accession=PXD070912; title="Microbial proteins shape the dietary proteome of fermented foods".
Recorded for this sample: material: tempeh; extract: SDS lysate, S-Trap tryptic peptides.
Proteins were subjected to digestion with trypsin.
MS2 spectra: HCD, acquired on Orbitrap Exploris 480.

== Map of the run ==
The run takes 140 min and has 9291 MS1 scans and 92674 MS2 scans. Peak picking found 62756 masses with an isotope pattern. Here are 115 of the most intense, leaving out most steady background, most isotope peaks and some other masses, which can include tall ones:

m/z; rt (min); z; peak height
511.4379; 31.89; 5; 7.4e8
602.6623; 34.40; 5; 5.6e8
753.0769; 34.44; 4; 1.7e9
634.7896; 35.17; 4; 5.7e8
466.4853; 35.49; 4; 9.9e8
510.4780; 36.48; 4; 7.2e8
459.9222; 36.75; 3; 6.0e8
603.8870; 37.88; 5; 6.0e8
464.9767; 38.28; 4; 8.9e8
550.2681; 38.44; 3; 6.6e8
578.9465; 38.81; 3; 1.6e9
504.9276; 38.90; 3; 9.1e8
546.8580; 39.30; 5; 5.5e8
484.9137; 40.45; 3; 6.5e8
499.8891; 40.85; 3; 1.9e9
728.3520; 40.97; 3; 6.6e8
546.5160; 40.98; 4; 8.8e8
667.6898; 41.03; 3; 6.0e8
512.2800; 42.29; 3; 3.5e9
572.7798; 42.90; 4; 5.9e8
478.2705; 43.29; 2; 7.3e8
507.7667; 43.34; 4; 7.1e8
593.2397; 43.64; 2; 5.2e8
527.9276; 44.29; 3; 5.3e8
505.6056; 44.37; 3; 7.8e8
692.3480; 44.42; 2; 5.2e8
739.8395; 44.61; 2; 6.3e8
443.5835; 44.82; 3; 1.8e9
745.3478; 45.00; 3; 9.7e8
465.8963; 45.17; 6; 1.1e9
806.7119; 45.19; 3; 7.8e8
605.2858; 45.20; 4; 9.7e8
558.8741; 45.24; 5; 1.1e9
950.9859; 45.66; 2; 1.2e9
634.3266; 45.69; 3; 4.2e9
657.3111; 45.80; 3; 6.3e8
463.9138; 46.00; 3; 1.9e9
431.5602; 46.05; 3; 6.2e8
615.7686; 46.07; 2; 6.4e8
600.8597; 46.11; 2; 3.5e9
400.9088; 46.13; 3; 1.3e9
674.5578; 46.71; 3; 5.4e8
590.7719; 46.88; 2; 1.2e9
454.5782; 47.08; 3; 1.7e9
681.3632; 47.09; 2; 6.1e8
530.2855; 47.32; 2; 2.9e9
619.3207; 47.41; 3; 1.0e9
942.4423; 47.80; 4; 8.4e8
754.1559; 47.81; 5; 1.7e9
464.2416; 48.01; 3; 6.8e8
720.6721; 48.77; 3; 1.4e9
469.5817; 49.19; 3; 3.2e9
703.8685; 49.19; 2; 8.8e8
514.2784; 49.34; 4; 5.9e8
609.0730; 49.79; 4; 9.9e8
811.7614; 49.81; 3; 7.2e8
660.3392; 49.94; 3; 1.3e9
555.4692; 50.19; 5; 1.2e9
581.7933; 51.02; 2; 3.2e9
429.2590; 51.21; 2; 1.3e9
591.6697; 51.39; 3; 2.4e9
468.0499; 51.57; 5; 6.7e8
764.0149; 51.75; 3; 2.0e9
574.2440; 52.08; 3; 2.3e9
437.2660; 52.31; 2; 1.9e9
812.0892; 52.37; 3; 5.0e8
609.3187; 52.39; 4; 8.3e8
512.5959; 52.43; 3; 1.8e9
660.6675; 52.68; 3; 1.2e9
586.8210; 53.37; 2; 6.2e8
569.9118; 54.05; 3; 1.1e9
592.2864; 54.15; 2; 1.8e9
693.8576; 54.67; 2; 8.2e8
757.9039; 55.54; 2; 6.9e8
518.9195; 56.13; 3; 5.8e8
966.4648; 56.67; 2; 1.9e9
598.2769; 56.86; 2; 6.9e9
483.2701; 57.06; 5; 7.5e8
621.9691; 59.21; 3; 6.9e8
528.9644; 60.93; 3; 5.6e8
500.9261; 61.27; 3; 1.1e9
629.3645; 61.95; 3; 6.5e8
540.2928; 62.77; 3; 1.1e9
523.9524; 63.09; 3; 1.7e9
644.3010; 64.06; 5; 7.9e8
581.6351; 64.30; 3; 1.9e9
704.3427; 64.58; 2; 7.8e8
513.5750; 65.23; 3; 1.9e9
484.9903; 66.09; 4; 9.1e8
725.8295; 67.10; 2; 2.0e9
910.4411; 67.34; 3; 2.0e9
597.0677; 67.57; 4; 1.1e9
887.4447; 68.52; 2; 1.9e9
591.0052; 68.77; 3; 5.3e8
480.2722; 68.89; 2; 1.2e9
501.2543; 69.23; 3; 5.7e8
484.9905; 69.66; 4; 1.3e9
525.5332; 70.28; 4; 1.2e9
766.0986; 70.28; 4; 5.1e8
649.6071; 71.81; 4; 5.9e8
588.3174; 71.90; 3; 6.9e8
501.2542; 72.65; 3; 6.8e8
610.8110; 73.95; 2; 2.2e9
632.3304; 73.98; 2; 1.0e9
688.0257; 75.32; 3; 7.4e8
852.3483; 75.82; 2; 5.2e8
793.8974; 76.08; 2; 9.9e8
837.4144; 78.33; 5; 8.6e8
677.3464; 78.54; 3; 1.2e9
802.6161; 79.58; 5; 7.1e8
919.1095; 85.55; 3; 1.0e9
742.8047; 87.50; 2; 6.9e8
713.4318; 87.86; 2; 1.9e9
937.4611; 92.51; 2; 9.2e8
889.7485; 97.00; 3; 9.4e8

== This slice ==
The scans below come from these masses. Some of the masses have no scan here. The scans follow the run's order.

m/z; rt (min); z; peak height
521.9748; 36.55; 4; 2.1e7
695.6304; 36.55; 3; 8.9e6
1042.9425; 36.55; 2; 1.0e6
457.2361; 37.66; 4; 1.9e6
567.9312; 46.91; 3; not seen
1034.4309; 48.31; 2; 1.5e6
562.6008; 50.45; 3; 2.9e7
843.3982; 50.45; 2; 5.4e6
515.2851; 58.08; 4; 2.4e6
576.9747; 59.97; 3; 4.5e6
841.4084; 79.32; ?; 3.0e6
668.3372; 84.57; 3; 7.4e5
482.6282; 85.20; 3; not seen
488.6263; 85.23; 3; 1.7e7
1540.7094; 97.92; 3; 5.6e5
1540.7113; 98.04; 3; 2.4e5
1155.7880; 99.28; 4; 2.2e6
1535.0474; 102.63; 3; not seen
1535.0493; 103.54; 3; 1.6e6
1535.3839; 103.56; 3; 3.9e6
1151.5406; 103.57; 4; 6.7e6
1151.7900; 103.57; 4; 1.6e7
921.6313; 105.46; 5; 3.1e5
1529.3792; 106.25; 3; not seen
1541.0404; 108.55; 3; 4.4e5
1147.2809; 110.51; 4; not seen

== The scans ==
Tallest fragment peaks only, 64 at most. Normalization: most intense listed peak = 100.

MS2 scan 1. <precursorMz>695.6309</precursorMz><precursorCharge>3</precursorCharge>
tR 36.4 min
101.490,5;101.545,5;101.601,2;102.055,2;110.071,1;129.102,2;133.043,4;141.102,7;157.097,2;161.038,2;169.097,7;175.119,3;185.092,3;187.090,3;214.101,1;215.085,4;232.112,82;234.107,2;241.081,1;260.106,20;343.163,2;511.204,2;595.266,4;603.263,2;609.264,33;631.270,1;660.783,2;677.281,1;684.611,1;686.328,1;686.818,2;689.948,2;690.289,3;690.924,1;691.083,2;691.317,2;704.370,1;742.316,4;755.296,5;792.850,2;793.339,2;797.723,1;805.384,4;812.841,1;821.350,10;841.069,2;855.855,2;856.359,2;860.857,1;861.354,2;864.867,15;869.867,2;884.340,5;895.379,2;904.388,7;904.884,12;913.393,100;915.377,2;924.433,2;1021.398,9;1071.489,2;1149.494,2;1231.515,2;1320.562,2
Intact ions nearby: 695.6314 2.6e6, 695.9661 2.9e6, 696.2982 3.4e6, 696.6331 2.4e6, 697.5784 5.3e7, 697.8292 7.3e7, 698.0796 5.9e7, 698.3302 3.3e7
What it could be:
* C(+57.02)VPSGTYGNKHEC(+57.02)PC(+57.02)YR, confident
Peak assignments:
102.055,immonium E
110.071,immonium H
133.043,a1
157.097,internal PS-CO
175.119,y1
185.092,internal PS
232.112,a2
260.106,b2
343.163,internal PSGT
511.204,y7 2+
595.266,y4
609.264,y15 3+
660.783,y10 2+
742.316,y11 2+
755.296,y5
812.841,y13-NH3 2+
821.350,y13 2+
855.855,y14-H2O 2+
856.359,y14-NH3 2+
864.867,y14 2+
884.340,y6
904.388,y15-H2O 2+
904.884,y15-NH3 2+
913.393,y15 2+
1021.398,y7
1149.494,y8
1320.562,y10

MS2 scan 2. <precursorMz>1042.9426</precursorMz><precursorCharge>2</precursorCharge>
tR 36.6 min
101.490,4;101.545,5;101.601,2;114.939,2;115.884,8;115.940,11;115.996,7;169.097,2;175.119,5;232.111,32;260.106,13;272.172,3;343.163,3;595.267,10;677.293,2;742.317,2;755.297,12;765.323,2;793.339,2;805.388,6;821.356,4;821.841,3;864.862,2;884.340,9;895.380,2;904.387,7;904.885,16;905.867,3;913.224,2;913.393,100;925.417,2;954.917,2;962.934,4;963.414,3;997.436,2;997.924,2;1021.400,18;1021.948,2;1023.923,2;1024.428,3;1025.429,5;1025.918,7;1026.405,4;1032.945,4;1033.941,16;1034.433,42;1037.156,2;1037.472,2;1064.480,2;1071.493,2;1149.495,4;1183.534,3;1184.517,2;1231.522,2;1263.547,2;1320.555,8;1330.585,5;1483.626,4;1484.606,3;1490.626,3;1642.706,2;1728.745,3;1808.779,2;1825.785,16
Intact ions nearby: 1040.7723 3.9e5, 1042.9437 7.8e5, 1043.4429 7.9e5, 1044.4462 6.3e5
The same neutral mass as scan 1, in a different charge state and at about the same time. Recurring here: that scan's y6, y7, y8, y10, y11 2+, y13 2+, y14 2+ and y15 2+.
What it could be:
* C(+57.02)VPSGTYGNKHEC(+57.02)PC(+57.02)YR, confident
Peak assignments:
175.119,y1
232.111,a2
260.106,b2
343.163,internal PSGT
595.267,y4
742.317,y11 2+
755.297,y5
765.323,b7
821.356,y13 2+
864.862,y14 2+
884.340,y6
904.387,y15-H2O 2+
904.885,y15-NH3 2+
913.393,y15 2+
962.934,y16 2+
1021.400,y7
1033.941,precursor-H2O 2+
1034.433,precursor-NH3 2+
1064.480,b10
1149.495,y8
1183.534,b11-H2O
1184.517,b11-NH3
1263.547,y9
1320.555,y10
1330.585,b12
1483.626,y11
1490.626,b13
1728.745,y14
1825.785,y15

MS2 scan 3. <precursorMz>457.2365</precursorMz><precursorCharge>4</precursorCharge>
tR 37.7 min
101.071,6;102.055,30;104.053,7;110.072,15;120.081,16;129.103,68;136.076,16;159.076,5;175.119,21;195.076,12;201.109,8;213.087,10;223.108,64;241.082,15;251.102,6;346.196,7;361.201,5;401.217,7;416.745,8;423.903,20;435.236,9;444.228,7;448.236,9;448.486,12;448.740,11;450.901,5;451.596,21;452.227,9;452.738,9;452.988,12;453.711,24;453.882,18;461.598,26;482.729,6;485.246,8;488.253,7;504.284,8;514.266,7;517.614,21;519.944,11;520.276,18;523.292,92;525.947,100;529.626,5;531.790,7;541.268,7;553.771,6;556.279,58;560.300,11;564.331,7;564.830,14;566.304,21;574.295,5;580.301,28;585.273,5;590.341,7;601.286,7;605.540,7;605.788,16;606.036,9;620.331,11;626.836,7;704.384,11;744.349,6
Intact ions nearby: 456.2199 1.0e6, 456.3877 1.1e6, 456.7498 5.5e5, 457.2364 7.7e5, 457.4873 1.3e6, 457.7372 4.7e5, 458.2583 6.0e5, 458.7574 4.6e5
What it could be:
* SYLREDTEKNTKWR, confident
Peak assignments:
102.055,immonium E
136.076,immonium Y
175.119,y1
223.108,a2
251.102,b2
361.201,y2
416.745,y6 2+
452.738,precursor-H2O 4+
452.988,precursor-H2O 4+ 13C
488.253,y11 3+
514.266,internal LRED
525.947,y12 3+
531.790,y8 2+
580.301,y13 3+
590.341,y4
704.384,y5

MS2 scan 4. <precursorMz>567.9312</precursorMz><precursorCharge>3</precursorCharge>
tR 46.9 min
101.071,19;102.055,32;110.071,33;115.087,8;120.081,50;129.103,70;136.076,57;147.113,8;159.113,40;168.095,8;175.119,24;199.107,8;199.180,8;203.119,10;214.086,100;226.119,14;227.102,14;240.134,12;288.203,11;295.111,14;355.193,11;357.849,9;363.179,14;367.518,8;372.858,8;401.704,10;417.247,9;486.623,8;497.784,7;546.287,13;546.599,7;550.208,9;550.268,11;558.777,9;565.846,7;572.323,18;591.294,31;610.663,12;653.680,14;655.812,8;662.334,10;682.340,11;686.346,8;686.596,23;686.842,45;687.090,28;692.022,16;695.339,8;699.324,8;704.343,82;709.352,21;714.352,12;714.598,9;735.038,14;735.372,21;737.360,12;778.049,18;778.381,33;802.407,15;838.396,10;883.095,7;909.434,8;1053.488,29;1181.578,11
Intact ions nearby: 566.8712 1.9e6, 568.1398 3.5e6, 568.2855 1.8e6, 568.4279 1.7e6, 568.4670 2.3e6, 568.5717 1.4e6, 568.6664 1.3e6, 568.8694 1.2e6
What it could be:
* FM(+15.99)PEKGSAEYEELR, confident
Peak assignments:
102.055,immonium E
120.081,immonium F
136.076,immonium Y
175.119,y1
288.203,y2
295.111,b2
417.247,y3
546.287,y4
546.599,precursor-CH4SO 3+
591.294,y10 2+
655.812,y11 2+
695.339,y12-H2O 2+
704.343,y12 2+
709.352,y5
838.396,y6
909.434,y7
1053.488,y9
1181.578,y10

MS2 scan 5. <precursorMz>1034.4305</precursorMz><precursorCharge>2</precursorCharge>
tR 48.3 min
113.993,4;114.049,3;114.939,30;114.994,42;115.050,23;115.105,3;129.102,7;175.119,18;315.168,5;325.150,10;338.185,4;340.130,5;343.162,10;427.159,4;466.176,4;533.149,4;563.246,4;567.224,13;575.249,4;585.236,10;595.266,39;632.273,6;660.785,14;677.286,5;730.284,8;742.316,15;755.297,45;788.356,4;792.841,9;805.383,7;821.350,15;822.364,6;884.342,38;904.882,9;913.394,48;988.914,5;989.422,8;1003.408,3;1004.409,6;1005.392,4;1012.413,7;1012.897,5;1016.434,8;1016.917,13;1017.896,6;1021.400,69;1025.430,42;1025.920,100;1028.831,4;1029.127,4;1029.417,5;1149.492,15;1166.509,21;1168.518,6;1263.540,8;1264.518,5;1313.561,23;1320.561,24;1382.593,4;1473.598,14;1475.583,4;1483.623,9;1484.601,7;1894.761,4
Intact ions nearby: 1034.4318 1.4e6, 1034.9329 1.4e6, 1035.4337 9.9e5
Relative to scan 2, the neutral mass is about 17.02 Da lighter. The peaks in common include that scan's y7, y8, y9, y10, y11, y11 2+, y13 2+ and y15 2+. Moved by the same mass: scan 2's b12 to 1313.561, b13 to 1473.598.
What it could be:
* C(+39.99)VPSGTYGNKHEC(+57.02)PC(+57.02)YR, leaning
Peak assignments:
175.119,y1
338.185,y2
340.130,b3
343.162,internal PSGT
466.176,b5-H2O
563.246,internal PSGTYG
567.224,b6-H2O
575.249,y8 2+
585.236,b6
595.266,y4
632.273,y9 2+
660.785,y10 2+
730.284,b7-H2O
742.316,y11 2+
755.297,y5
792.841,y12 2+
821.350,y13 2+
884.342,y6
904.882,y15-NH3 2+
913.394,y15 2+
1021.400,y7
1025.430,precursor-H2O 2+
1025.920,precursor-NH3 2+
1149.492,y8
1166.509,b11-H2O
1263.540,y9
1313.561,b12
1320.561,y10
1473.598,b13
1483.623,y11

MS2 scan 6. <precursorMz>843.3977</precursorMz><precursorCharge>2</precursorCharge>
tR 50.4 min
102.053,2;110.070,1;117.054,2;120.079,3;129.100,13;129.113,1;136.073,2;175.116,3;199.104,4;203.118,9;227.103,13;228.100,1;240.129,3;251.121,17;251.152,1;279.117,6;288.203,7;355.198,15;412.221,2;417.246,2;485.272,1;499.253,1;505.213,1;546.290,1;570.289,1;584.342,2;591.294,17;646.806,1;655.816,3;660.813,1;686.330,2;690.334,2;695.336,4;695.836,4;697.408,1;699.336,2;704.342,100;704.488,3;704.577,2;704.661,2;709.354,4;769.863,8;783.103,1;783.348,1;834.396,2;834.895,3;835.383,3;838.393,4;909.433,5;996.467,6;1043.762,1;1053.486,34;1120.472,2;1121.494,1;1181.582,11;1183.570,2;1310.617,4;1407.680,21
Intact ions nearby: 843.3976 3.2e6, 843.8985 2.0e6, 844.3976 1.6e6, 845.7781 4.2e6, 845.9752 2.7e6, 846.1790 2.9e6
Compared with scan 4, the neutral mass is about 15.99 Da lighter. Shared peaks include that scan's y5, y6, y7, y9, y10, y10 2+, y11 2+ and y12 2+. Moved by the same mass: that scan's b2 to 279.117.
What it could be:
* FMPEKGSAEYEELR, confident
Peak assignments:
120.079,immonium F
129.113,immonium R
136.073,immonium Y
227.103,internal PE
251.121,a2
279.117,b2
288.203,y2
355.198,internal PEK
412.221,internal PEKG
417.246,y3
499.253,internal PEKGS
505.213,b4
546.290,y4
570.289,internal PEKGSA
591.294,y10 2+
646.806,y11-H2O 2+
655.816,y11 2+
690.334,b6
695.336,y12-H2O 2+
695.836,y12-NH3 2+
704.342,y12 2+
709.354,y5
769.863,y13 2+
834.396,precursor-H2O 2+
834.895,precursor-H2O 2+ 13C
838.393,y6
909.433,y7
996.467,y8
1053.486,y9
1181.582,y10
1310.617,y11
1407.680,y12

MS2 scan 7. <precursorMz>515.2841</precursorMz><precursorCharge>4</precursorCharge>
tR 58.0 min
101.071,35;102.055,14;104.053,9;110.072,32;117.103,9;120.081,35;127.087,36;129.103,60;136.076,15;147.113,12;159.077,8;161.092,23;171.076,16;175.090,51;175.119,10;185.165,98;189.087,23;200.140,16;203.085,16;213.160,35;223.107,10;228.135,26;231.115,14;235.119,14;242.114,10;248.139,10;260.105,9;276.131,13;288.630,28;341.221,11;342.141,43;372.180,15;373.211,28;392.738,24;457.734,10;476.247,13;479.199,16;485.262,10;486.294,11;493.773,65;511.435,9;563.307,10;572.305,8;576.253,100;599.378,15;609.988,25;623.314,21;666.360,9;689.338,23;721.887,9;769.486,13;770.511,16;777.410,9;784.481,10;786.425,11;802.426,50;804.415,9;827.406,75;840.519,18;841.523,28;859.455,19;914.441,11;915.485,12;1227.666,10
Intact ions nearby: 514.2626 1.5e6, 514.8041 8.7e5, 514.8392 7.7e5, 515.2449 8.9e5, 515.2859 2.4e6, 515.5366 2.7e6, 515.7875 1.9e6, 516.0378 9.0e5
What it could be:
* IVQFQSKPNTILLPHHAD, confident
Peak assignments:
101.071,immonium Q
110.072,immonium H
120.081,immonium F
185.165,a2
213.160,b2
288.630,y5 2+
341.221,b3
342.141,y3
372.180,internal PHH
479.199,y4
485.262,internal LPHH
563.307,b10-H2O 2+
576.253,y5
689.338,y6
721.887,y13 2+
777.410,y14-NH3 2+
802.426,y7
859.455,y15 2+

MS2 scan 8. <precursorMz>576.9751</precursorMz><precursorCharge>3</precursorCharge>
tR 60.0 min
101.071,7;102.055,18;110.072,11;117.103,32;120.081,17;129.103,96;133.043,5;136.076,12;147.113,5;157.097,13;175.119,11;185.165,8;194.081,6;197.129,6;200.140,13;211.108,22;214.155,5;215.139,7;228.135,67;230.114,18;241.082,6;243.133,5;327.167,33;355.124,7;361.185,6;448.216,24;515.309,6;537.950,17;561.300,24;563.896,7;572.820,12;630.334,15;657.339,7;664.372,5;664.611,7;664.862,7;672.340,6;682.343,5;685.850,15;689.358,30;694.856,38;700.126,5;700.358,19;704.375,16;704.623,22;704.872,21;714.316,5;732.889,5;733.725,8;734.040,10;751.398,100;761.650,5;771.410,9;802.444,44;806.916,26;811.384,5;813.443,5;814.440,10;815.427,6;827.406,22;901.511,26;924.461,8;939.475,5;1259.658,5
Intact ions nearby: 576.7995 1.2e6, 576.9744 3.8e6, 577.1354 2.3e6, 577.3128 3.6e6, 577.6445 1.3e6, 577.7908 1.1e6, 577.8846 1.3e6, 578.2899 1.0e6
What it could be:
* VQIEDDKVLQISGER, confident
Peak assignments:
101.071,immonium Q
102.055,immonium E
175.119,y1
200.140,a2
211.108,b2-NH3
215.139,internal IE-CO
228.135,b2
243.133,internal IE
361.185,y3
448.216,y4
515.309,y9 2+
561.300,y5
572.820,y10 2+
630.334,y11 2+
685.850,y12-H2O 2+
689.358,y6
694.856,y12 2+
704.375,b13-H2O 2+
704.872,b13-NH3 2+
751.398,y13 2+
802.444,y7
806.916,y14-NH3 2+
811.384,b7-NH3
815.427,y14 2+
901.511,y8
1259.658,y11

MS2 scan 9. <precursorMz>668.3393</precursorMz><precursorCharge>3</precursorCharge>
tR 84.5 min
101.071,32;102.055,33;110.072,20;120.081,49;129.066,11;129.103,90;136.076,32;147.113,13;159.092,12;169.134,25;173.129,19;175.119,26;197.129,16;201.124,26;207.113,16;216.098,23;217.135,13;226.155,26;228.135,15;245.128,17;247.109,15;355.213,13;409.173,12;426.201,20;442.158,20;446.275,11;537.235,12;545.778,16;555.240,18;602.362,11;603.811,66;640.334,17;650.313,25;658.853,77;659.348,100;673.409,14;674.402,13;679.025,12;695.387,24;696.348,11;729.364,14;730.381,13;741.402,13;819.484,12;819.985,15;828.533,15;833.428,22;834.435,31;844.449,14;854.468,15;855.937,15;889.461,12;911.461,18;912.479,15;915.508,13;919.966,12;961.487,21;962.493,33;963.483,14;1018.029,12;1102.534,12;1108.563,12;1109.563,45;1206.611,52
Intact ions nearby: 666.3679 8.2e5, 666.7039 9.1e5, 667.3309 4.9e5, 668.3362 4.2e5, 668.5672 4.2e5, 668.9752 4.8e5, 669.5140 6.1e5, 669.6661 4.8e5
What it could be: no reliable match

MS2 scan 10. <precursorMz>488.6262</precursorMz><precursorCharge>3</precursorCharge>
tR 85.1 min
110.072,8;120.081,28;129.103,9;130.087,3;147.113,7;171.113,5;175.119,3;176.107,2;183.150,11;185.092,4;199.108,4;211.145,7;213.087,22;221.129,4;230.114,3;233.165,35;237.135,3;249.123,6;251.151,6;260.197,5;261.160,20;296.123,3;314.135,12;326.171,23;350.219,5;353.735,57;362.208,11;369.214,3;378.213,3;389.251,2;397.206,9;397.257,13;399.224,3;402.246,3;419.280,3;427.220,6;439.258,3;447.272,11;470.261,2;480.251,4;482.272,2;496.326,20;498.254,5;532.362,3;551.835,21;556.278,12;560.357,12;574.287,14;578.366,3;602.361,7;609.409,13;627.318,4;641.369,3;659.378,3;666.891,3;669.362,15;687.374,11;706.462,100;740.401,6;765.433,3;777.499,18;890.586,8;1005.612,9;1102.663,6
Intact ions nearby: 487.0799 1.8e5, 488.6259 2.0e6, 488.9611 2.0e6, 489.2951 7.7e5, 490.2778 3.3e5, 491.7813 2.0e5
What it could be:
* IFTPDLAPIVHLK, confident
Peak assignments:
110.072,immonium H
120.081,immonium F
129.103,y1-H2O
130.087,y1-NH3
147.113,y1
171.113,internal TP-CO
183.150,internal PI-CO
185.092,internal PD-CO
199.108,internal TP
211.145,internal PI
213.087,internal PD
221.129,internal FT-CO
233.165,a2
237.135,internal VH
249.123,internal FT
251.151,internal HL
260.197,y2
261.160,b2
296.123,internal TPD-H2O
314.135,internal TPD
326.171,internal PDL
350.219,internal IVH
353.735,y6 2+
362.208,b3
389.251,y7 2+
397.206,internal PDLA
397.257,y3
427.220,internal TPDL
447.272,internal PIVH
496.326,y4
551.835,y10 2+
556.278,b5-H2O
560.357,internal PIVHL
574.287,b5
602.361,y11 2+
609.409,y5
659.378,b12 2+
666.891,y12-H2O 2+
669.362,b6-H2O
687.374,b6
706.462,y6
740.401,b7-H2O
777.499,y7
890.586,y8
1005.612,y9
1102.663,y10

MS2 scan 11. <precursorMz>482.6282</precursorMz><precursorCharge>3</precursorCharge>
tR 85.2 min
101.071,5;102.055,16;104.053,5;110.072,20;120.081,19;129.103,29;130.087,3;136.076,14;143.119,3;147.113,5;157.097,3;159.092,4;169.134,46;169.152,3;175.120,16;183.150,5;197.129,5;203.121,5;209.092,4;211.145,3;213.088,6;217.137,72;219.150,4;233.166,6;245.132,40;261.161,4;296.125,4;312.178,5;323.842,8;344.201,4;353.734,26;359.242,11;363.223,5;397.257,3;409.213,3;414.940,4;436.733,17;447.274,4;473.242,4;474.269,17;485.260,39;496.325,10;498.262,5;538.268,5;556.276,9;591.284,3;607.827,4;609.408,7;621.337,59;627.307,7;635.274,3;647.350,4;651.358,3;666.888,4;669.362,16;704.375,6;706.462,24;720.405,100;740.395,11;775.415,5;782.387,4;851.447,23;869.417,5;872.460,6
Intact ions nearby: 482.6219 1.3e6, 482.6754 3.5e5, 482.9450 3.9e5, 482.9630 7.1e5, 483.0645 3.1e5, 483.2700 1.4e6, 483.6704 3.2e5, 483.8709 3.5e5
Relative to scan 10, the neutral mass is about 17.99 Da lighter. The peaks in common include scan 10's b2, y1, y3, y4, y5, y6 and y6 2+.
What it could be:
* IFT(-18.01)PDLAPIVHLK, tentative
* IFTPD(-18.01)LAPIVHLK, doubtful
The doubt is over which residue is modified.
Peak assignments (top candidate):
110.072,immonium H
120.081,immonium F
129.103,y1-H2O
130.087,y1-NH3
147.113,y1
233.166,a2
261.161,b2
296.125,internal T(-18.01)PD
344.201,b3
353.734,y6 2+
397.257,y3
447.274,internal PIVH
496.325,y4
538.268,b5-H2O
556.276,b5
609.408,y5
666.888,y12 2+
669.362,b6
706.462,y6
740.395,b7

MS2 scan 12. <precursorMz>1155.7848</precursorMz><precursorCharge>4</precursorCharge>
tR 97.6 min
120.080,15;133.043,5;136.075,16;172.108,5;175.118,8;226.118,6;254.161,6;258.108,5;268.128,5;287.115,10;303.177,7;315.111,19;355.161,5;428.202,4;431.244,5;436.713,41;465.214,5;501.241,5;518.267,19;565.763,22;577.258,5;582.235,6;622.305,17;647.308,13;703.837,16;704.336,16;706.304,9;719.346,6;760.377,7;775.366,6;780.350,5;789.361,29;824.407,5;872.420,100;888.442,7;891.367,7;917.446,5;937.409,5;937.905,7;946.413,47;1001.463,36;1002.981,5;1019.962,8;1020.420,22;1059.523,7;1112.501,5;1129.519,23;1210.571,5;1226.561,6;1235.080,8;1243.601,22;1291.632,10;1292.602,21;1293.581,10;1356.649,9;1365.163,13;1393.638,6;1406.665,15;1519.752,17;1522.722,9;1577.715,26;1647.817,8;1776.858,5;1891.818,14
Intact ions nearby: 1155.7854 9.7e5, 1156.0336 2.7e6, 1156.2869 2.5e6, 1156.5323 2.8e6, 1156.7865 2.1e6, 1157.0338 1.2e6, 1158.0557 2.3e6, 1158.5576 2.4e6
What it could be:
* RPSYTNGPQEIYIQQGN(+0.98)GIFGM(+15.99)IFPGC(+57.02)PSTYQEPQESQQR, leaning
* RPSYTNGPQEIYIQQ(+0.98)GNGIFGM(+15.99)IFPGC(+57.02)PSTYQEPQESQQR, doubtful
The doubt is over which residue is modified.
Peak assignments (top candidate):
120.080,immonium F
133.043,immonium C(cam)
136.075,immonium Y
175.118,y1
226.118,internal PQ
254.161,b2
258.108,internal QE
303.177,y2
315.111,internal PGC(+57.02)
355.161,internal PQE
436.713,y7 2+
465.214,internal IFGM(+15.99)
501.241,b9 2+
518.267,y4
565.763,b10 2+
577.258,internal PSTYQ
622.305,b11 2+
647.308,y5
703.837,b12 2+
704.336,b12 2+ 13C
706.304,internal PSTYQE
719.346,b6
760.377,b13 2+
775.366,y6
780.350,y13-H2O 2+
789.361,y13 2+
824.407,b14 2+
872.420,y7
888.442,b15 2+
937.409,y16-H2O 2+
937.905,y16-NH3 2+
946.413,y16 2+
1002.981,b18 2+
1059.523,b19 2+
1112.501,b10-H2O
1129.519,y9
1235.080,b22 2+
1243.601,b11
1356.649,b24-NH3 2+
1365.163,b24 2+
1393.638,y11
1406.665,b12
1519.752,b13
1577.715,y13
1647.817,b14
1891.818,y16

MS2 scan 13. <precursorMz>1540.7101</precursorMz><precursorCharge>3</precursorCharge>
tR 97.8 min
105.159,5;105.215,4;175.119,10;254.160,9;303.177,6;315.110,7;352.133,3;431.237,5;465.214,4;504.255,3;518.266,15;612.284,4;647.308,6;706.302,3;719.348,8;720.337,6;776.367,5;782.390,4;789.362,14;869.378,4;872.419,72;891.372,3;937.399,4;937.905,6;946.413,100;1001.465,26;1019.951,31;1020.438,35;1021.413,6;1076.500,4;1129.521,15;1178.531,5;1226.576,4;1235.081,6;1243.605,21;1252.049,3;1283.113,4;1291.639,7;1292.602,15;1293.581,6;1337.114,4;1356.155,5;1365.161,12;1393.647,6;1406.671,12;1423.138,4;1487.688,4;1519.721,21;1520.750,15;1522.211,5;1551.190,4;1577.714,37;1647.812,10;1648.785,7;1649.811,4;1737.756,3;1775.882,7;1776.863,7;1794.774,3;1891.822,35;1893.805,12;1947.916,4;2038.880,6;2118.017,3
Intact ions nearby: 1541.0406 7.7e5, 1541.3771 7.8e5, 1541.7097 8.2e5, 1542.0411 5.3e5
What it could be:
* RPSYTNGPQEIYIQQGN(+0.98)GIFGM(+15.99)IFPGC(+57.02)PSTYQEPQESQQR, fairly confident
Peak assignments:
175.119,y1
254.160,b2
303.177,y2
315.110,internal PGC(+57.02)
352.133,internal FGM(+15.99)
431.237,y3
465.214,internal IFGM(+15.99)
504.255,b4
518.266,y4
647.308,y5
706.302,internal PSTYQE
719.348,b6
776.367,b7
789.362,y13 2+
869.378,y14 2+
872.419,y7
937.399,y16-H2O 2+
937.905,y16-NH3 2+
946.413,y16 2+
1001.465,b9
1019.951,y17 2+
1076.500,y18 2+
1129.521,y9
1178.531,y20 2+
1226.576,b11-NH3
1235.081,b22 2+
1243.605,b11
1252.049,y21 2+
1283.113,b23-NH3 2+
1291.639,b23 2+
1292.602,y10
1337.114,y23 2+
1356.155,b24-H2O 2+
1365.161,b24 2+
1393.647,y11
1406.671,b12
1423.138,y25 2+
1522.211,b27 2+
1551.190,y27 2+
1577.714,y13
1647.812,b14
1737.756,y14
1775.882,b15
1794.774,y15
1891.822,y16
1947.916,b17
2038.880,y17
2118.017,b19

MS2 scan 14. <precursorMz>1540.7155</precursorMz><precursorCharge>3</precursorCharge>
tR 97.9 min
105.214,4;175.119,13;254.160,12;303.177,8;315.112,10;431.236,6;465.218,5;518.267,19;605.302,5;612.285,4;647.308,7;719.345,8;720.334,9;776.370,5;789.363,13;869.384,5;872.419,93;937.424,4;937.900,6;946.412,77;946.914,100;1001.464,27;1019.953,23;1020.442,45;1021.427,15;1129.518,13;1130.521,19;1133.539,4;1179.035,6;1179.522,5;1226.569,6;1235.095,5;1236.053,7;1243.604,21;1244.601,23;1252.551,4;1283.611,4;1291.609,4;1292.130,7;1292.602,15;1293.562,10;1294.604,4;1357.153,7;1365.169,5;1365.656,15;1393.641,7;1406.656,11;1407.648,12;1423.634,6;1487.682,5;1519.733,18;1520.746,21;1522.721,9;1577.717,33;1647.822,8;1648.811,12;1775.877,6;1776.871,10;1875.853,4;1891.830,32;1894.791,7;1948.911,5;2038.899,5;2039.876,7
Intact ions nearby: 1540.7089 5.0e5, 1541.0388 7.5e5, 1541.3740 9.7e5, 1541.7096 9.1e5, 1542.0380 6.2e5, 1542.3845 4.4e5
The same precursor as scan 13 and at about the same time. The peaks in common include scan 13's y11, y13, y13 2+, y14 2+, y16, y16 2+, y17 and y17 2+.
What it could be:
* RPSYTNGPQEIYIQQGN(+0.98)GIFGM(+15.99)IFPGC(+57.02)PSTYQEPQESQQR, leaning
* RPSYTNGPQEIYIQQGNGIFGM(+15.99)IFPGC(+57.02)PSTYQEPQESQQR at M+1, doubtful
Peak assignments (top candidate):
175.119,y1
254.160,b2
303.177,y2
315.112,internal PGC(+57.02)
431.236,y3
465.218,internal IFGM(+15.99)
518.267,y4
605.302,b5
647.308,y5
719.345,b6
776.370,b7
789.363,y13 2+
869.384,y14 2+
872.419,y7
937.424,y16-H2O 2+
937.900,y16-NH3 2+
946.412,y16 2+
946.914,y16 2+ 13C
1001.464,b9
1019.953,y17 2+
1129.518,y9
1130.521,b10
1226.569,b11-NH3
1235.095,b22 2+
1243.604,b11
1244.601,b11 13C
1291.609,b23 2+
1292.602,y10
1365.169,b24 2+
1393.641,y11
1406.656,b12
1407.648,b12 13C
1519.733,b13
1520.746,b13 13C
1577.717,y13
1647.822,b14
1648.811,b14 13C
1775.877,b15
1776.871,b15 13C
1891.830,y16
2038.899,y17

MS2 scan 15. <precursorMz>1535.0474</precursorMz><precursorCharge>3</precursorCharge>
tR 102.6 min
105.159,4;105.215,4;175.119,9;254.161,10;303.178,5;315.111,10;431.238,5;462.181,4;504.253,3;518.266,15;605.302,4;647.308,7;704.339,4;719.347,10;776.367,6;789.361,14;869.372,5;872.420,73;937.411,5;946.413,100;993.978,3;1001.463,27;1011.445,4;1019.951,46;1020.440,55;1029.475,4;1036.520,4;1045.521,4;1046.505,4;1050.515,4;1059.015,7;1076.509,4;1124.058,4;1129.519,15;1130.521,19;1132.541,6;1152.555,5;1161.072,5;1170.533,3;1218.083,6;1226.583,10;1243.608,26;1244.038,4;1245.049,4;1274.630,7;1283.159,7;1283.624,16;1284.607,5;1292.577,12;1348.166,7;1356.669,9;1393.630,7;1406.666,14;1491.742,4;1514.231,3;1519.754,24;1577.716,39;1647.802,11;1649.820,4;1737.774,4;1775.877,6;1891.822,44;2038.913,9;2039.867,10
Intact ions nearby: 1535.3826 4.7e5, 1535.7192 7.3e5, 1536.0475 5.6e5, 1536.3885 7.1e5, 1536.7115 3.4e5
Compared with scan 13, the neutral mass is about 16.99 Da lighter. The peaks in common include that scan's y13 2+, y14, y14 2+, y16, y16 2+, y17, y17 2+ and y18 2+. Moved by the same mass, divided by the ion's charge: that scan's b22 2+ to 1226.583, b24 2+ to 1356.669.
What it could be:
* RPSYTNGPQEIYIQQGNGIFGMIFPGC(+57.02)PSTYQEPQESQQR, confident
Peak assignments:
175.119,y1
254.161,b2
303.178,y2
315.111,internal PGC(+57.02)
431.238,y3
462.181,internal FPGC(+57.02)
504.253,b4
518.266,y4
605.302,b5
647.308,y5
719.347,b6
776.367,b7
789.361,y13 2+
869.372,y14 2+
872.420,y7
937.411,y16-H2O 2+
946.413,y16 2+
993.978,b18-NH3 2+
1001.463,b9
1011.445,y17-NH3 2+
1019.951,y17 2+
1050.515,b19-NH3 2+
1059.015,b19 2+
1076.509,y18 2+
1124.058,b20-NH3 2+
1129.519,y9
1130.521,b10
1132.541,b20 2+
1152.555,b21-NH3 2+
1161.072,b21 2+
1170.533,y20 2+
1218.083,b22-NH3 2+
1226.583,b22 2+
1243.608,b11
1244.038,y21 2+
1274.630,b23-NH3 2+
1292.577,y10
1348.166,b24-NH3 2+
1356.669,b24 2+
1393.630,y11
1406.666,b12
1519.754,b13
1577.716,y13
1647.802,b14
1737.774,y14
1775.877,b15
1891.822,y16
2038.913,y17

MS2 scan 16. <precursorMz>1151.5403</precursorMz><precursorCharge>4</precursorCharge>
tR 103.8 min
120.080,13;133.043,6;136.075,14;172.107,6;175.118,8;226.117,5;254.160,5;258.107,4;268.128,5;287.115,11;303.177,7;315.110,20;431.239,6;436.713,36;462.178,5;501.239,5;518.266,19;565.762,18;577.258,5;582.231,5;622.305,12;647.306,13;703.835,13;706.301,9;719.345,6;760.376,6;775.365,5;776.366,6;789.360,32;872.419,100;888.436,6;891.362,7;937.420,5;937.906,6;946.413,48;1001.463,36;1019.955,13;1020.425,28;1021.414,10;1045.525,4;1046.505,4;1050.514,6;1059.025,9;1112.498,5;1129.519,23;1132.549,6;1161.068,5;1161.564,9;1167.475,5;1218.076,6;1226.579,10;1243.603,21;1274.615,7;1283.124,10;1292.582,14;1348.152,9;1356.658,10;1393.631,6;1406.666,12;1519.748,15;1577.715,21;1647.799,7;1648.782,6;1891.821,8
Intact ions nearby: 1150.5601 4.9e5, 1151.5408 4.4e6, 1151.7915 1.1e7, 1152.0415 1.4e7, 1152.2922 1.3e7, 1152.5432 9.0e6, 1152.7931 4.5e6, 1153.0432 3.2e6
The same neutral mass as scan 15, at another charge. The peaks in common include scan 15's y9, y10, y11, y13, y13 2+, y16, y16 2+ and y17 2+.
What it could be:
* RPSYTNGPQEIYIQQGNGIFGMIFPGC(+57.02)PSTYQEPQESQQR, confident
Peak assignments:
120.080,immonium F
133.043,immonium C(cam)
136.075,immonium Y
175.118,y1
226.117,internal PQ
254.160,b2
258.107,internal QE
303.177,y2
315.110,internal PGC(+57.02)
431.239,y3
436.713,y7 2+
462.178,internal FPGC(+57.02)
501.239,b9 2+
518.266,y4
565.762,b10 2+
577.258,internal PSTYQ
622.305,b11 2+
647.306,y5
703.835,b12 2+
706.301,internal PSTYQE
719.345,b6
760.376,b13 2+
775.365,y6
776.366,b7
789.360,y13 2+
872.419,y7
888.436,b15 2+
937.906,y16-NH3 2+
946.413,y16 2+
1019.955,y17 2+
1050.514,b19-NH3 2+
1059.025,b19 2+
1112.498,b10-H2O
1129.519,y9
1132.549,b20 2+
1161.068,b21 2+
1161.564,b21 2+ 13C
1218.076,b22-NH3 2+
1226.579,b22 2+
1243.603,b11
1274.615,b23-NH3 2+
1283.124,b23 2+
1292.582,y10
1348.152,b24-NH3 2+
1356.658,b24 2+
1393.631,y11
1406.666,b12
1519.748,b13
1577.715,y13
1647.799,b14
1891.821,y16

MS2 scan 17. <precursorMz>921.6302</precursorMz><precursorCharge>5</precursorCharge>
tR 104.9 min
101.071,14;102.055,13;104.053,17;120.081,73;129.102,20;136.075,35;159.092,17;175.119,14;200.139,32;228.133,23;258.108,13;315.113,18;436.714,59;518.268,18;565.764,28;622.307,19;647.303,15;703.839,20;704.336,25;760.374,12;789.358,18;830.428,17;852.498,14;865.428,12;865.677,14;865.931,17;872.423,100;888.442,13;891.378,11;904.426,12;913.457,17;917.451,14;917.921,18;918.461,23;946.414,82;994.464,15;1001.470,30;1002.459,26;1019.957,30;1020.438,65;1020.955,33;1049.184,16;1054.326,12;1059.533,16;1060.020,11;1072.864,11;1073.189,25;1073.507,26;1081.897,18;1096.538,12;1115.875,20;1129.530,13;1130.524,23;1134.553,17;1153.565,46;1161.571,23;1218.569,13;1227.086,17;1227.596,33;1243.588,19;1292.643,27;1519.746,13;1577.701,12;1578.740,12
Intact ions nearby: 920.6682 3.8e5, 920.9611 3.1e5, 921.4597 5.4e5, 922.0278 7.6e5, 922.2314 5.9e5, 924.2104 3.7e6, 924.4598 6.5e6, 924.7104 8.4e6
Compared with scan 16, the neutral mass is about 0.98 Da heavier. Recurring here: that scan's y5, y7, y7 2+, y9, y13, y13 2+, y16 2+ and y17 2+. Moved by the same mass, divided by the ion's charge: scan 16's b19 2+ to 1059.533, b21 2+ to 1161.571, b22 2+ to 1227.086.
What it could be:
* RPSYTNGPQEIYIQQGN(+0.98)GIFGMIFPGC(+57.02)PSTYQEPQESQQR, fairly confident
Peak assignments:
101.071,immonium Q
102.055,immonium E
104.053,immonium M
120.081,immonium F
136.075,immonium Y
175.119,y1
258.108,internal QE
315.113,internal PGC(+57.02)
436.714,y7 2+
518.268,y4
565.764,b10 2+
622.307,b11 2+
647.303,y5
703.839,b12 2+
704.336,b12 2+ 13C
760.374,b13 2+
789.358,y13 2+
872.423,y7
888.442,b15 2+
946.414,y16 2+
994.464,b18-NH3 2+
1001.470,b9
1019.957,y17 2+
1059.533,b19 2+
1129.530,y9
1130.524,b10
1161.571,b21 2+
1218.569,b22-NH3 2+
1227.086,b22 2+
1227.596,b22 2+ 13C
1243.588,b11
1519.746,b13
1577.701,y13

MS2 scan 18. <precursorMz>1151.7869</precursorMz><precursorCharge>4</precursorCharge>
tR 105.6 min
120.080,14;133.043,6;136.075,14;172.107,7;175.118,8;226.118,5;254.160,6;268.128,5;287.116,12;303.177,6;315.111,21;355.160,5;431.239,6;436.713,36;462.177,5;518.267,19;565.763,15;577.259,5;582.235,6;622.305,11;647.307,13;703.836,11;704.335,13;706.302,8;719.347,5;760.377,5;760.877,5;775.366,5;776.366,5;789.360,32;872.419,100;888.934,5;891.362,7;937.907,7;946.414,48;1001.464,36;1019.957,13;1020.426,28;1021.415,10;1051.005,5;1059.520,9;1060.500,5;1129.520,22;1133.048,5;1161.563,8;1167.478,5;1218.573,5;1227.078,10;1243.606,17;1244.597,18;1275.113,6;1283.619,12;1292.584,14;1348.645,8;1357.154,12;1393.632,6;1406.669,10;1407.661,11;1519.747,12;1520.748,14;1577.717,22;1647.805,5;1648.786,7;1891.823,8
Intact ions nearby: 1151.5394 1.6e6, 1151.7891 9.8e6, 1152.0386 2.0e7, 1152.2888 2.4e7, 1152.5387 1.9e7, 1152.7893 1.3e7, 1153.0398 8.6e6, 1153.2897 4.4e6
The same neutral mass as scan 17, in a different charge state. Shared peaks include scan 17's y4, y5, y7, y7 2+, y9, y13, y13 2+ and y16 2+.
What it could be:
* RPSYTNGPQEIYIQQGN(+0.98)GIFGMIFPGC(+57.02)PSTYQEPQESQQR, leaning
* RPSYTNGPQEIYIQQ(+0.98)GNGIFGMIFPGC(+57.02)PSTYQEPQESQQR, doubtful
* RPSYTNGPQEIYIQ(+0.98)QGNGIFGMIFPGC(+57.02)PSTYQEPQESQQR, doubtful
The doubt is over which residue is modified.
Peak assignments (top candidate):
120.080,immonium F
133.043,immonium C(cam)
136.075,immonium Y
175.118,y1
226.118,internal PQ
254.160,b2
303.177,y2
315.111,internal PGC(+57.02)
355.160,internal PQE
431.239,y3
436.713,y7 2+
462.177,internal FPGC(+57.02)
518.267,y4
565.763,b10 2+
577.259,internal PSTYQ
622.305,b11 2+
647.307,y5
703.836,b12 2+
704.335,b12 2+ 13C
706.302,internal PSTYQE
719.347,b6
760.377,b13 2+
760.877,b13 2+ 13C
775.366,y6
776.366,b7
789.360,y13 2+
872.419,y7
937.907,y16-NH3 2+
946.414,y16 2+
1051.005,b19-NH3 2+
1059.520,b19 2+
1129.520,y9
1133.048,b20 2+
1161.563,b21 2+
1218.573,b22-NH3 2+
1227.078,b22 2+
1243.606,b11
1275.113,b23-NH3 2+
1283.619,b23 2+
1292.584,y10
1348.645,b24-NH3 2+
1357.154,b24 2+
1393.632,y11
1406.669,b12
1407.661,b12 13C
1519.747,b13
1520.748,b13 13C
1577.717,y13
1647.805,b14
1891.823,y16

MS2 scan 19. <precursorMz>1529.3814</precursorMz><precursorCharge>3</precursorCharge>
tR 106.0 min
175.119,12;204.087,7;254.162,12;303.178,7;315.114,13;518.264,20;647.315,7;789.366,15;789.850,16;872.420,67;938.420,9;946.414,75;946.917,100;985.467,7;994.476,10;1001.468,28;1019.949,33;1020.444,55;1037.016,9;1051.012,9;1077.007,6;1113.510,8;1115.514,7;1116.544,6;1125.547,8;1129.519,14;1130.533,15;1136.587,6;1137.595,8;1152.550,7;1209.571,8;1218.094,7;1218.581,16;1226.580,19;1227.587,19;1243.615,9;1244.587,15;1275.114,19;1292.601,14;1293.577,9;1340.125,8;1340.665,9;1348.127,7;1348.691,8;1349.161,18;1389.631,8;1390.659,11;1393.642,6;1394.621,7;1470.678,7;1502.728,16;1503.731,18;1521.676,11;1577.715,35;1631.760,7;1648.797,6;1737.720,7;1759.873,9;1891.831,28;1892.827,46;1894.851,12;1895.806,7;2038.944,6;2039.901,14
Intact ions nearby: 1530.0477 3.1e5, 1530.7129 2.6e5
What it could be:
* RPSYTN(-17.03)GPQEIYIQQGNGIFGMIFPGC(+57.02)PSTYQEPQESQQR, doubtful
* RPSYTNGPQ(-17.03)EIYIQQGNGIFGMIFPGC(+57.02)PSTYQEPQESQQR, doubtful
The doubt is over which residue is modified.
Peak assignments (top candidate):
175.119,y1
254.162,b2
303.178,y2
315.114,internal PGC(+57.02)
518.264,y4
647.315,y5
789.366,y13 2+
872.420,y7
946.414,y16 2+
946.917,y16 2+ 13C
985.467,b18-NH3 2+
1001.468,y8
1019.949,y17 2+
1020.444,y17 2+ 13C
1113.510,b10
1115.514,b20-NH3 2+
1129.519,y9
1152.550,b21 2+
1209.571,b11-NH3
1218.094,b22 2+
1226.580,b11
1227.587,b11 13C
1292.601,y10
1348.127,b24 2+
1389.631,b12
1393.642,y11
1502.728,b13
1503.731,b13 13C
1577.715,y13
1737.720,y14
1891.831,y16
1892.827,y16 13C

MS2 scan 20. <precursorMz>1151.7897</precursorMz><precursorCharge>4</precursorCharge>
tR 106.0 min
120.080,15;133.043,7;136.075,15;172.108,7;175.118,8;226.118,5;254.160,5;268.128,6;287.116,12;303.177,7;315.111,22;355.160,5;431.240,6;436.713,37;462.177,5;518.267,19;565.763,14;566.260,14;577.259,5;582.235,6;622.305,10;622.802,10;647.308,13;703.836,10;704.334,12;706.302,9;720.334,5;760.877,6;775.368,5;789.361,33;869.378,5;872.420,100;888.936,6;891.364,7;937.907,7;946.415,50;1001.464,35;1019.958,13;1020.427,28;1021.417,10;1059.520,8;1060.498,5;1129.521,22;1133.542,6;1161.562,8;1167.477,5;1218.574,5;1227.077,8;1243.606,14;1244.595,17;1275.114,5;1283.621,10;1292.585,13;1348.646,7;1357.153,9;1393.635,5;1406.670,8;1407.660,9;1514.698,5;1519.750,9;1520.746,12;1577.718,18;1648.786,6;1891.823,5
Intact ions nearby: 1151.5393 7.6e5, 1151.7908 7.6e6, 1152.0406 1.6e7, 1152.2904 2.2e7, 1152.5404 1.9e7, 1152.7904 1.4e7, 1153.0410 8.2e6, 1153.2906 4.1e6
Same neutral mass as scan 17, at another charge. A modification may sit on another residue here, which would move the fragments between the two sites. Recurring here: scan 17's y5, y7, y7 2+, y9, y13, y13 2+, y16 2+ and y17 2+.
What it could be:
* RPSYTN(+0.98)GPQEIYIQQGNGIFGMIFPGC(+57.02)PSTYQEPQESQQR, leaning
* RPSYTNGPQEIYIQQGN(+0.98)GIFGMIFPGC(+57.02)PSTYQEPQESQQR, doubtful
* RPSYTNGPQEIYIQ(+0.98)QGNGIFGMIFPGC(+57.02)PSTYQEPQESQQR, doubtful
The doubt is over which residue is modified.
Peak assignments (top candidate):
120.080,immonium F
133.043,immonium C(cam)
136.075,immonium Y
175.118,y1
226.118,internal PQ
254.160,b2
303.177,y2
315.111,internal PGC(+57.02)
355.160,internal PQE
431.240,y3
436.713,y7 2+
462.177,internal FPGC(+57.02)
518.267,y4
566.260,b10 2+
577.259,internal PSTYQ
622.802,b11 2+
647.308,y5
704.334,b12 2+
706.302,internal PSTYQE
720.334,b6
760.877,b13 2+
775.368,y6
789.361,y13 2+
869.378,y14 2+
872.420,y7
888.936,b15 2+
937.907,y16-NH3 2+
946.415,y16 2+
1001.464,y8
1019.958,y17 2+
1059.520,b19 2+
1129.521,y9
1161.562,b21 2+
1218.574,b22-NH3 2+
1227.077,b22 2+
1244.595,b11
1275.114,b23-NH3 2+
1283.621,b23 2+
1292.585,y10
1348.646,b24-NH3 2+
1357.153,b24 2+
1393.635,y11
1407.660,b12
1520.746,b13
1577.718,y13
1648.786,b14
1891.823,y16

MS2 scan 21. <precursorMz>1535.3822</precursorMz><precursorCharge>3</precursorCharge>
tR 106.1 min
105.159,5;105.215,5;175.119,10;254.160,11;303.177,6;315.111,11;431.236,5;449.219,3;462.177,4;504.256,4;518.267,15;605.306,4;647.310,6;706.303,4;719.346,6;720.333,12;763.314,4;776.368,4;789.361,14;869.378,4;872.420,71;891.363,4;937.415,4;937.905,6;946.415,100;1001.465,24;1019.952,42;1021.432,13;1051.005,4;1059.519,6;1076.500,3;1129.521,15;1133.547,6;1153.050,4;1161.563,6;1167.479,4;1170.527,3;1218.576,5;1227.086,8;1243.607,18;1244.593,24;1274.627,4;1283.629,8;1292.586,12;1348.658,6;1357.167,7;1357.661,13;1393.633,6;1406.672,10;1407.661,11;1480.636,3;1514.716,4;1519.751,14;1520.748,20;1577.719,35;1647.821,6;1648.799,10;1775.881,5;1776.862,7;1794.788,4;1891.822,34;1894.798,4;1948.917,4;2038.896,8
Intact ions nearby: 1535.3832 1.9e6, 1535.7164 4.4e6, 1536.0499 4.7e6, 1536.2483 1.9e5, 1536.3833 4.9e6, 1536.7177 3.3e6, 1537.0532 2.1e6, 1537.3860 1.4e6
Same neutral mass as scan 17, at another charge. Shared peaks include scan 17's y4, y5, y7, y9, y13, y13 2+, y16 2+ and y17 2+.
What it could be:
* RPSYTNGPQEIYIQQGN(+0.98)GIFGMIFPGC(+57.02)PSTYQEPQESQQR, leaning
* RPSYTNGPQEIYIQ(+0.98)QGNGIFGMIFPGC(+57.02)PSTYQEPQESQQR, doubtful
* RPSYTNGPQEIYIQQ(+0.98)GNGIFGMIFPGC(+57.02)PSTYQEPQESQQR, doubtful
The doubt is over which residue is modified.
Peak assignments (top candidate):
175.119,y1
254.160,b2
303.177,y2
315.111,internal PGC(+57.02)
431.236,y3
449.219,internal IFGM
462.177,internal FPGC(+57.02)
504.256,b4
518.267,y4
605.306,b5
647.310,y5
706.303,internal PSTYQE
719.346,b6
776.368,b7
789.361,y13 2+
869.378,y14 2+
872.420,y7
937.415,y16-H2O 2+
937.905,y16-NH3 2+
946.415,y16 2+
1019.952,y17 2+
1051.005,b19-NH3 2+
1059.519,b19 2+
1076.500,y18 2+
1129.521,y9
1153.050,b21-NH3 2+
1161.563,b21 2+
1170.527,y20 2+
1218.576,b22-NH3 2+
1227.086,b22 2+
1243.607,b11
1274.627,b23-H2O 2+
1283.629,b23 2+
1292.586,y10
1357.167,b24 2+
1357.661,b24 2+ 13C
1393.633,y11
1406.672,b12
1519.751,b13
1520.748,b13 13C
1577.719,y13
1647.821,b14
1775.881,b15
1794.788,y15
1891.822,y16
2038.896,y17

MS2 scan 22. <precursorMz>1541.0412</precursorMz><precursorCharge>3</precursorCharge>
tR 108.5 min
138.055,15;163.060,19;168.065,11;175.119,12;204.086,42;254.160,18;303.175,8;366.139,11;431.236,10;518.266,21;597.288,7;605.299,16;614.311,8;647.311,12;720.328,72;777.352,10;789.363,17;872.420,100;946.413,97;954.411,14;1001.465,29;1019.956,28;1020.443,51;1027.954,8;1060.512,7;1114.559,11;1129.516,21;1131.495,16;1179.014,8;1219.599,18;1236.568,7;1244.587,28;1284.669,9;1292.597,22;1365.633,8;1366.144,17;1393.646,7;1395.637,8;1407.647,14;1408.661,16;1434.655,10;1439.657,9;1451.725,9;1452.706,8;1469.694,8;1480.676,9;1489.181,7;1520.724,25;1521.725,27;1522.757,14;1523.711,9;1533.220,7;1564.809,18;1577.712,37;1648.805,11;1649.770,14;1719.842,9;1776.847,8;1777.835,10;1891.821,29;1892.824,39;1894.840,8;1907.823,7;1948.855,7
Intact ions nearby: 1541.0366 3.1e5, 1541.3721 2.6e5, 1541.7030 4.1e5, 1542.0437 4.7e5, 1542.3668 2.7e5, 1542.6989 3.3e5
Against scan 13, this peptide measures about 0.99 Da heavier. Shared peaks include scan 13's y9, y10, y11, y13, y13 2+, y16, y16 2+ and y17 2+. Shifted by that mass: that scan's b6 to 720.328, b7 to 777.352, b11 to 1244.587, b12 to 1407.647, b14 to 1648.805.
What it could be:
* RPSYTN(+0.98)GPQEIYIQQGN(+0.98)GIFGM(+15.99)IFPGC(+57.02)PSTYQEPQESQQR, leaning
* RPSYTN(+0.98)GPQEIYIQ(+0.98)QGNGIFGM(+15.99)IFPGC(+57.02)PSTYQEPQESQQR, doubtful
* RPSYTN(+0.98)GPQEIYIQQGNGIFGM(+15.99)IFPGC(+57.02)PSTYQEPQESQQR at M+1, doubtful
* RPSYTN(+0.98)GPQEIYIQQ(+0.98)GNGIFGM(+15.99)IFPGC(+57.02)PSTYQEPQESQQR, doubtful
Peak assignments (top candidate):
175.119,y1
254.160,b2
303.175,y2
431.236,y3
518.266,y4
605.299,b5
647.311,y5
720.328,b6
777.352,b7
789.363,y13 2+
872.420,y7
946.413,y16 2+
1001.465,y8
1019.956,y17 2+
1129.516,y9
1131.495,b10
1244.587,b11
1292.597,y10
1365.633,b24 2+
1366.144,b24 2+ 13C
1393.646,y11
1407.647,b12
1408.661,b12 13C
1480.676,y12
1520.724,b13
1521.725,b13 13C
1577.712,y13
1648.805,b14
1776.847,b15
1777.835,b15 13C
1891.821,y16
1892.824,y16 13C

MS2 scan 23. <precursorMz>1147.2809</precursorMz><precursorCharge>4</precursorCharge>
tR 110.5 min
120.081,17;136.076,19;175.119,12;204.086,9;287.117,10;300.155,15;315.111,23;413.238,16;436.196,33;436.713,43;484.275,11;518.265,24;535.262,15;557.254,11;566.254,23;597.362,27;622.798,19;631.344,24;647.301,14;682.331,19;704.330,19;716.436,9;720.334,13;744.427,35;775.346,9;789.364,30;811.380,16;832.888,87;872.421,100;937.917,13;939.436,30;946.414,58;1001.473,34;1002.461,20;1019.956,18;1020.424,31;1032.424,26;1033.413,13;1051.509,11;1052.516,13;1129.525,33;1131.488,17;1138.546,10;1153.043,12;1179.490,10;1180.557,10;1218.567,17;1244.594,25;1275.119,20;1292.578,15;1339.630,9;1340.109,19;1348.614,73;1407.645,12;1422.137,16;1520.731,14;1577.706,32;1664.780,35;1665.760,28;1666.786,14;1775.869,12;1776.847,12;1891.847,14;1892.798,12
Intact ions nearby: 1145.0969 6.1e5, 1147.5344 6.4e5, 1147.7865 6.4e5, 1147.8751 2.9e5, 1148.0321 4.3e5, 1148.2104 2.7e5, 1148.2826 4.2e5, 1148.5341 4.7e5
What it could be:
* RPSYTN(-17.03)GPQEIYIQQGNGIFGMIFPGC(+57.02)PSTYQEPQESQQR, doubtful
* RPSYTNGPQ(-17.03)EIYIQQGNGIFGMIFPGC(+57.02)PSTYQEPQESQQR, doubtful
* RPSYTNGPQEIYIQQGN(-17.03)GIFGMIFPGC(+57.02)PSTYQEPQESQQR, doubtful
The doubt is over which residue is modified.
Peak assignments (top candidate):
120.081,immonium F
136.076,immonium Y
175.119,y1
315.111,internal PGC(+57.02)
436.713,y7 2+
518.265,y4
557.254,b10 2+
647.301,y5
789.364,y13 2+
872.421,y7
937.917,y16-NH3 2+
946.414,y16 2+
1001.473,y8
1019.956,y17 2+
1129.525,y9
1292.578,y10
1339.630,b24-NH3 2+
1577.706,y13
1891.847,y16

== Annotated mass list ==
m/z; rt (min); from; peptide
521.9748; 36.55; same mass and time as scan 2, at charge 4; C(+57.02)VPSGTYGNKHEC(+57.02)PC(+57.02)YR
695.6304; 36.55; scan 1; C(+57.02)VPSGTYGNKHEC(+57.02)PC(+57.02)YR
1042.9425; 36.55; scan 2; C(+57.02)VPSGTYGNKHEC(+57.02)PC(+57.02)YR
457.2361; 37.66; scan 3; SYLREDTEKNTKWR
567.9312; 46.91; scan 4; FM(+15.99)PEKGSAEYEELR
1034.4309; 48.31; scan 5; C(+39.99)VPSGTYGNKHEC(+57.02)PC(+57.02)YR (uncertain)
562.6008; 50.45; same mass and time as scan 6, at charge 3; FMPEKGSAEYEELR
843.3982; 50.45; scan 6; FMPEKGSAEYEELR
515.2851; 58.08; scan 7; IVQFQSKPNTILLPHHAD
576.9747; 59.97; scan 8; VQIEDDKVLQISGER
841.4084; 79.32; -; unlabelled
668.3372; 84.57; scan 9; unlabelled
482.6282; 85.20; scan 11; IFT(-18.01)PDLAPIVHLK (site uncertain)
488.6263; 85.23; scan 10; IFTPDLAPIVHLK
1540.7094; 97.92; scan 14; RPSYTNGPQEIYIQQGN(+0.98)GIFGM(+15.99)IFPGC(+57.02)PSTYQEPQESQQR (modification uncertain)
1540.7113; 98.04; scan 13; RPSYTNGPQEIYIQQGN(+0.98)GIFGM(+15.99)IFPGC(+57.02)PSTYQEPQESQQR
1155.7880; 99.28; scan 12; RPSYTNGPQEIYIQQGN(+0.98)GIFGM(+15.99)IFPGC(+57.02)PSTYQEPQESQQR (site uncertain)
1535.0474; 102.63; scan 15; RPSYTNGPQEIYIQQGNGIFGMIFPGC(+57.02)PSTYQEPQESQQR
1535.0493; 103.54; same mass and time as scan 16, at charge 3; RPSYTNGPQEIYIQQGNGIFGMIFPGC(+57.02)PSTYQEPQESQQR
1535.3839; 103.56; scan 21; RPSYTNGPQEIYIQQGN(+0.98)GIFGMIFPGC(+57.02)PSTYQEPQESQQR (site uncertain)
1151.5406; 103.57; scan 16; RPSYTNGPQEIYIQQGNGIFGMIFPGC(+57.02)PSTYQEPQESQQR
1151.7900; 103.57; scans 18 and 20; RPSYTN(+0.98)GPQEIYIQQGNGIFGMIFPGC(+57.02)PSTYQEPQESQQR (site uncertain)
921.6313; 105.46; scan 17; RPSYTNGPQEIYIQQGN(+0.98)GIFGMIFPGC(+57.02)PSTYQEPQESQQR
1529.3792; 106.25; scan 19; RPSYTN(-17.03)GPQEIYIQQGNGIFGMIFPGC(+57.02)PSTYQEPQESQQR (only a guess)
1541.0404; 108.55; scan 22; RPSYTN(+0.98)GPQEIYIQQGN(+0.98)GIFGM(+15.99)IFPGC(+57.02)PSTYQEPQESQQR (modification uncertain)
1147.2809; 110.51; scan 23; RPSYTN(-17.03)GPQEIYIQQGNGIFGMIFPGC(+57.02)PSTYQEPQESQQR (only a guess)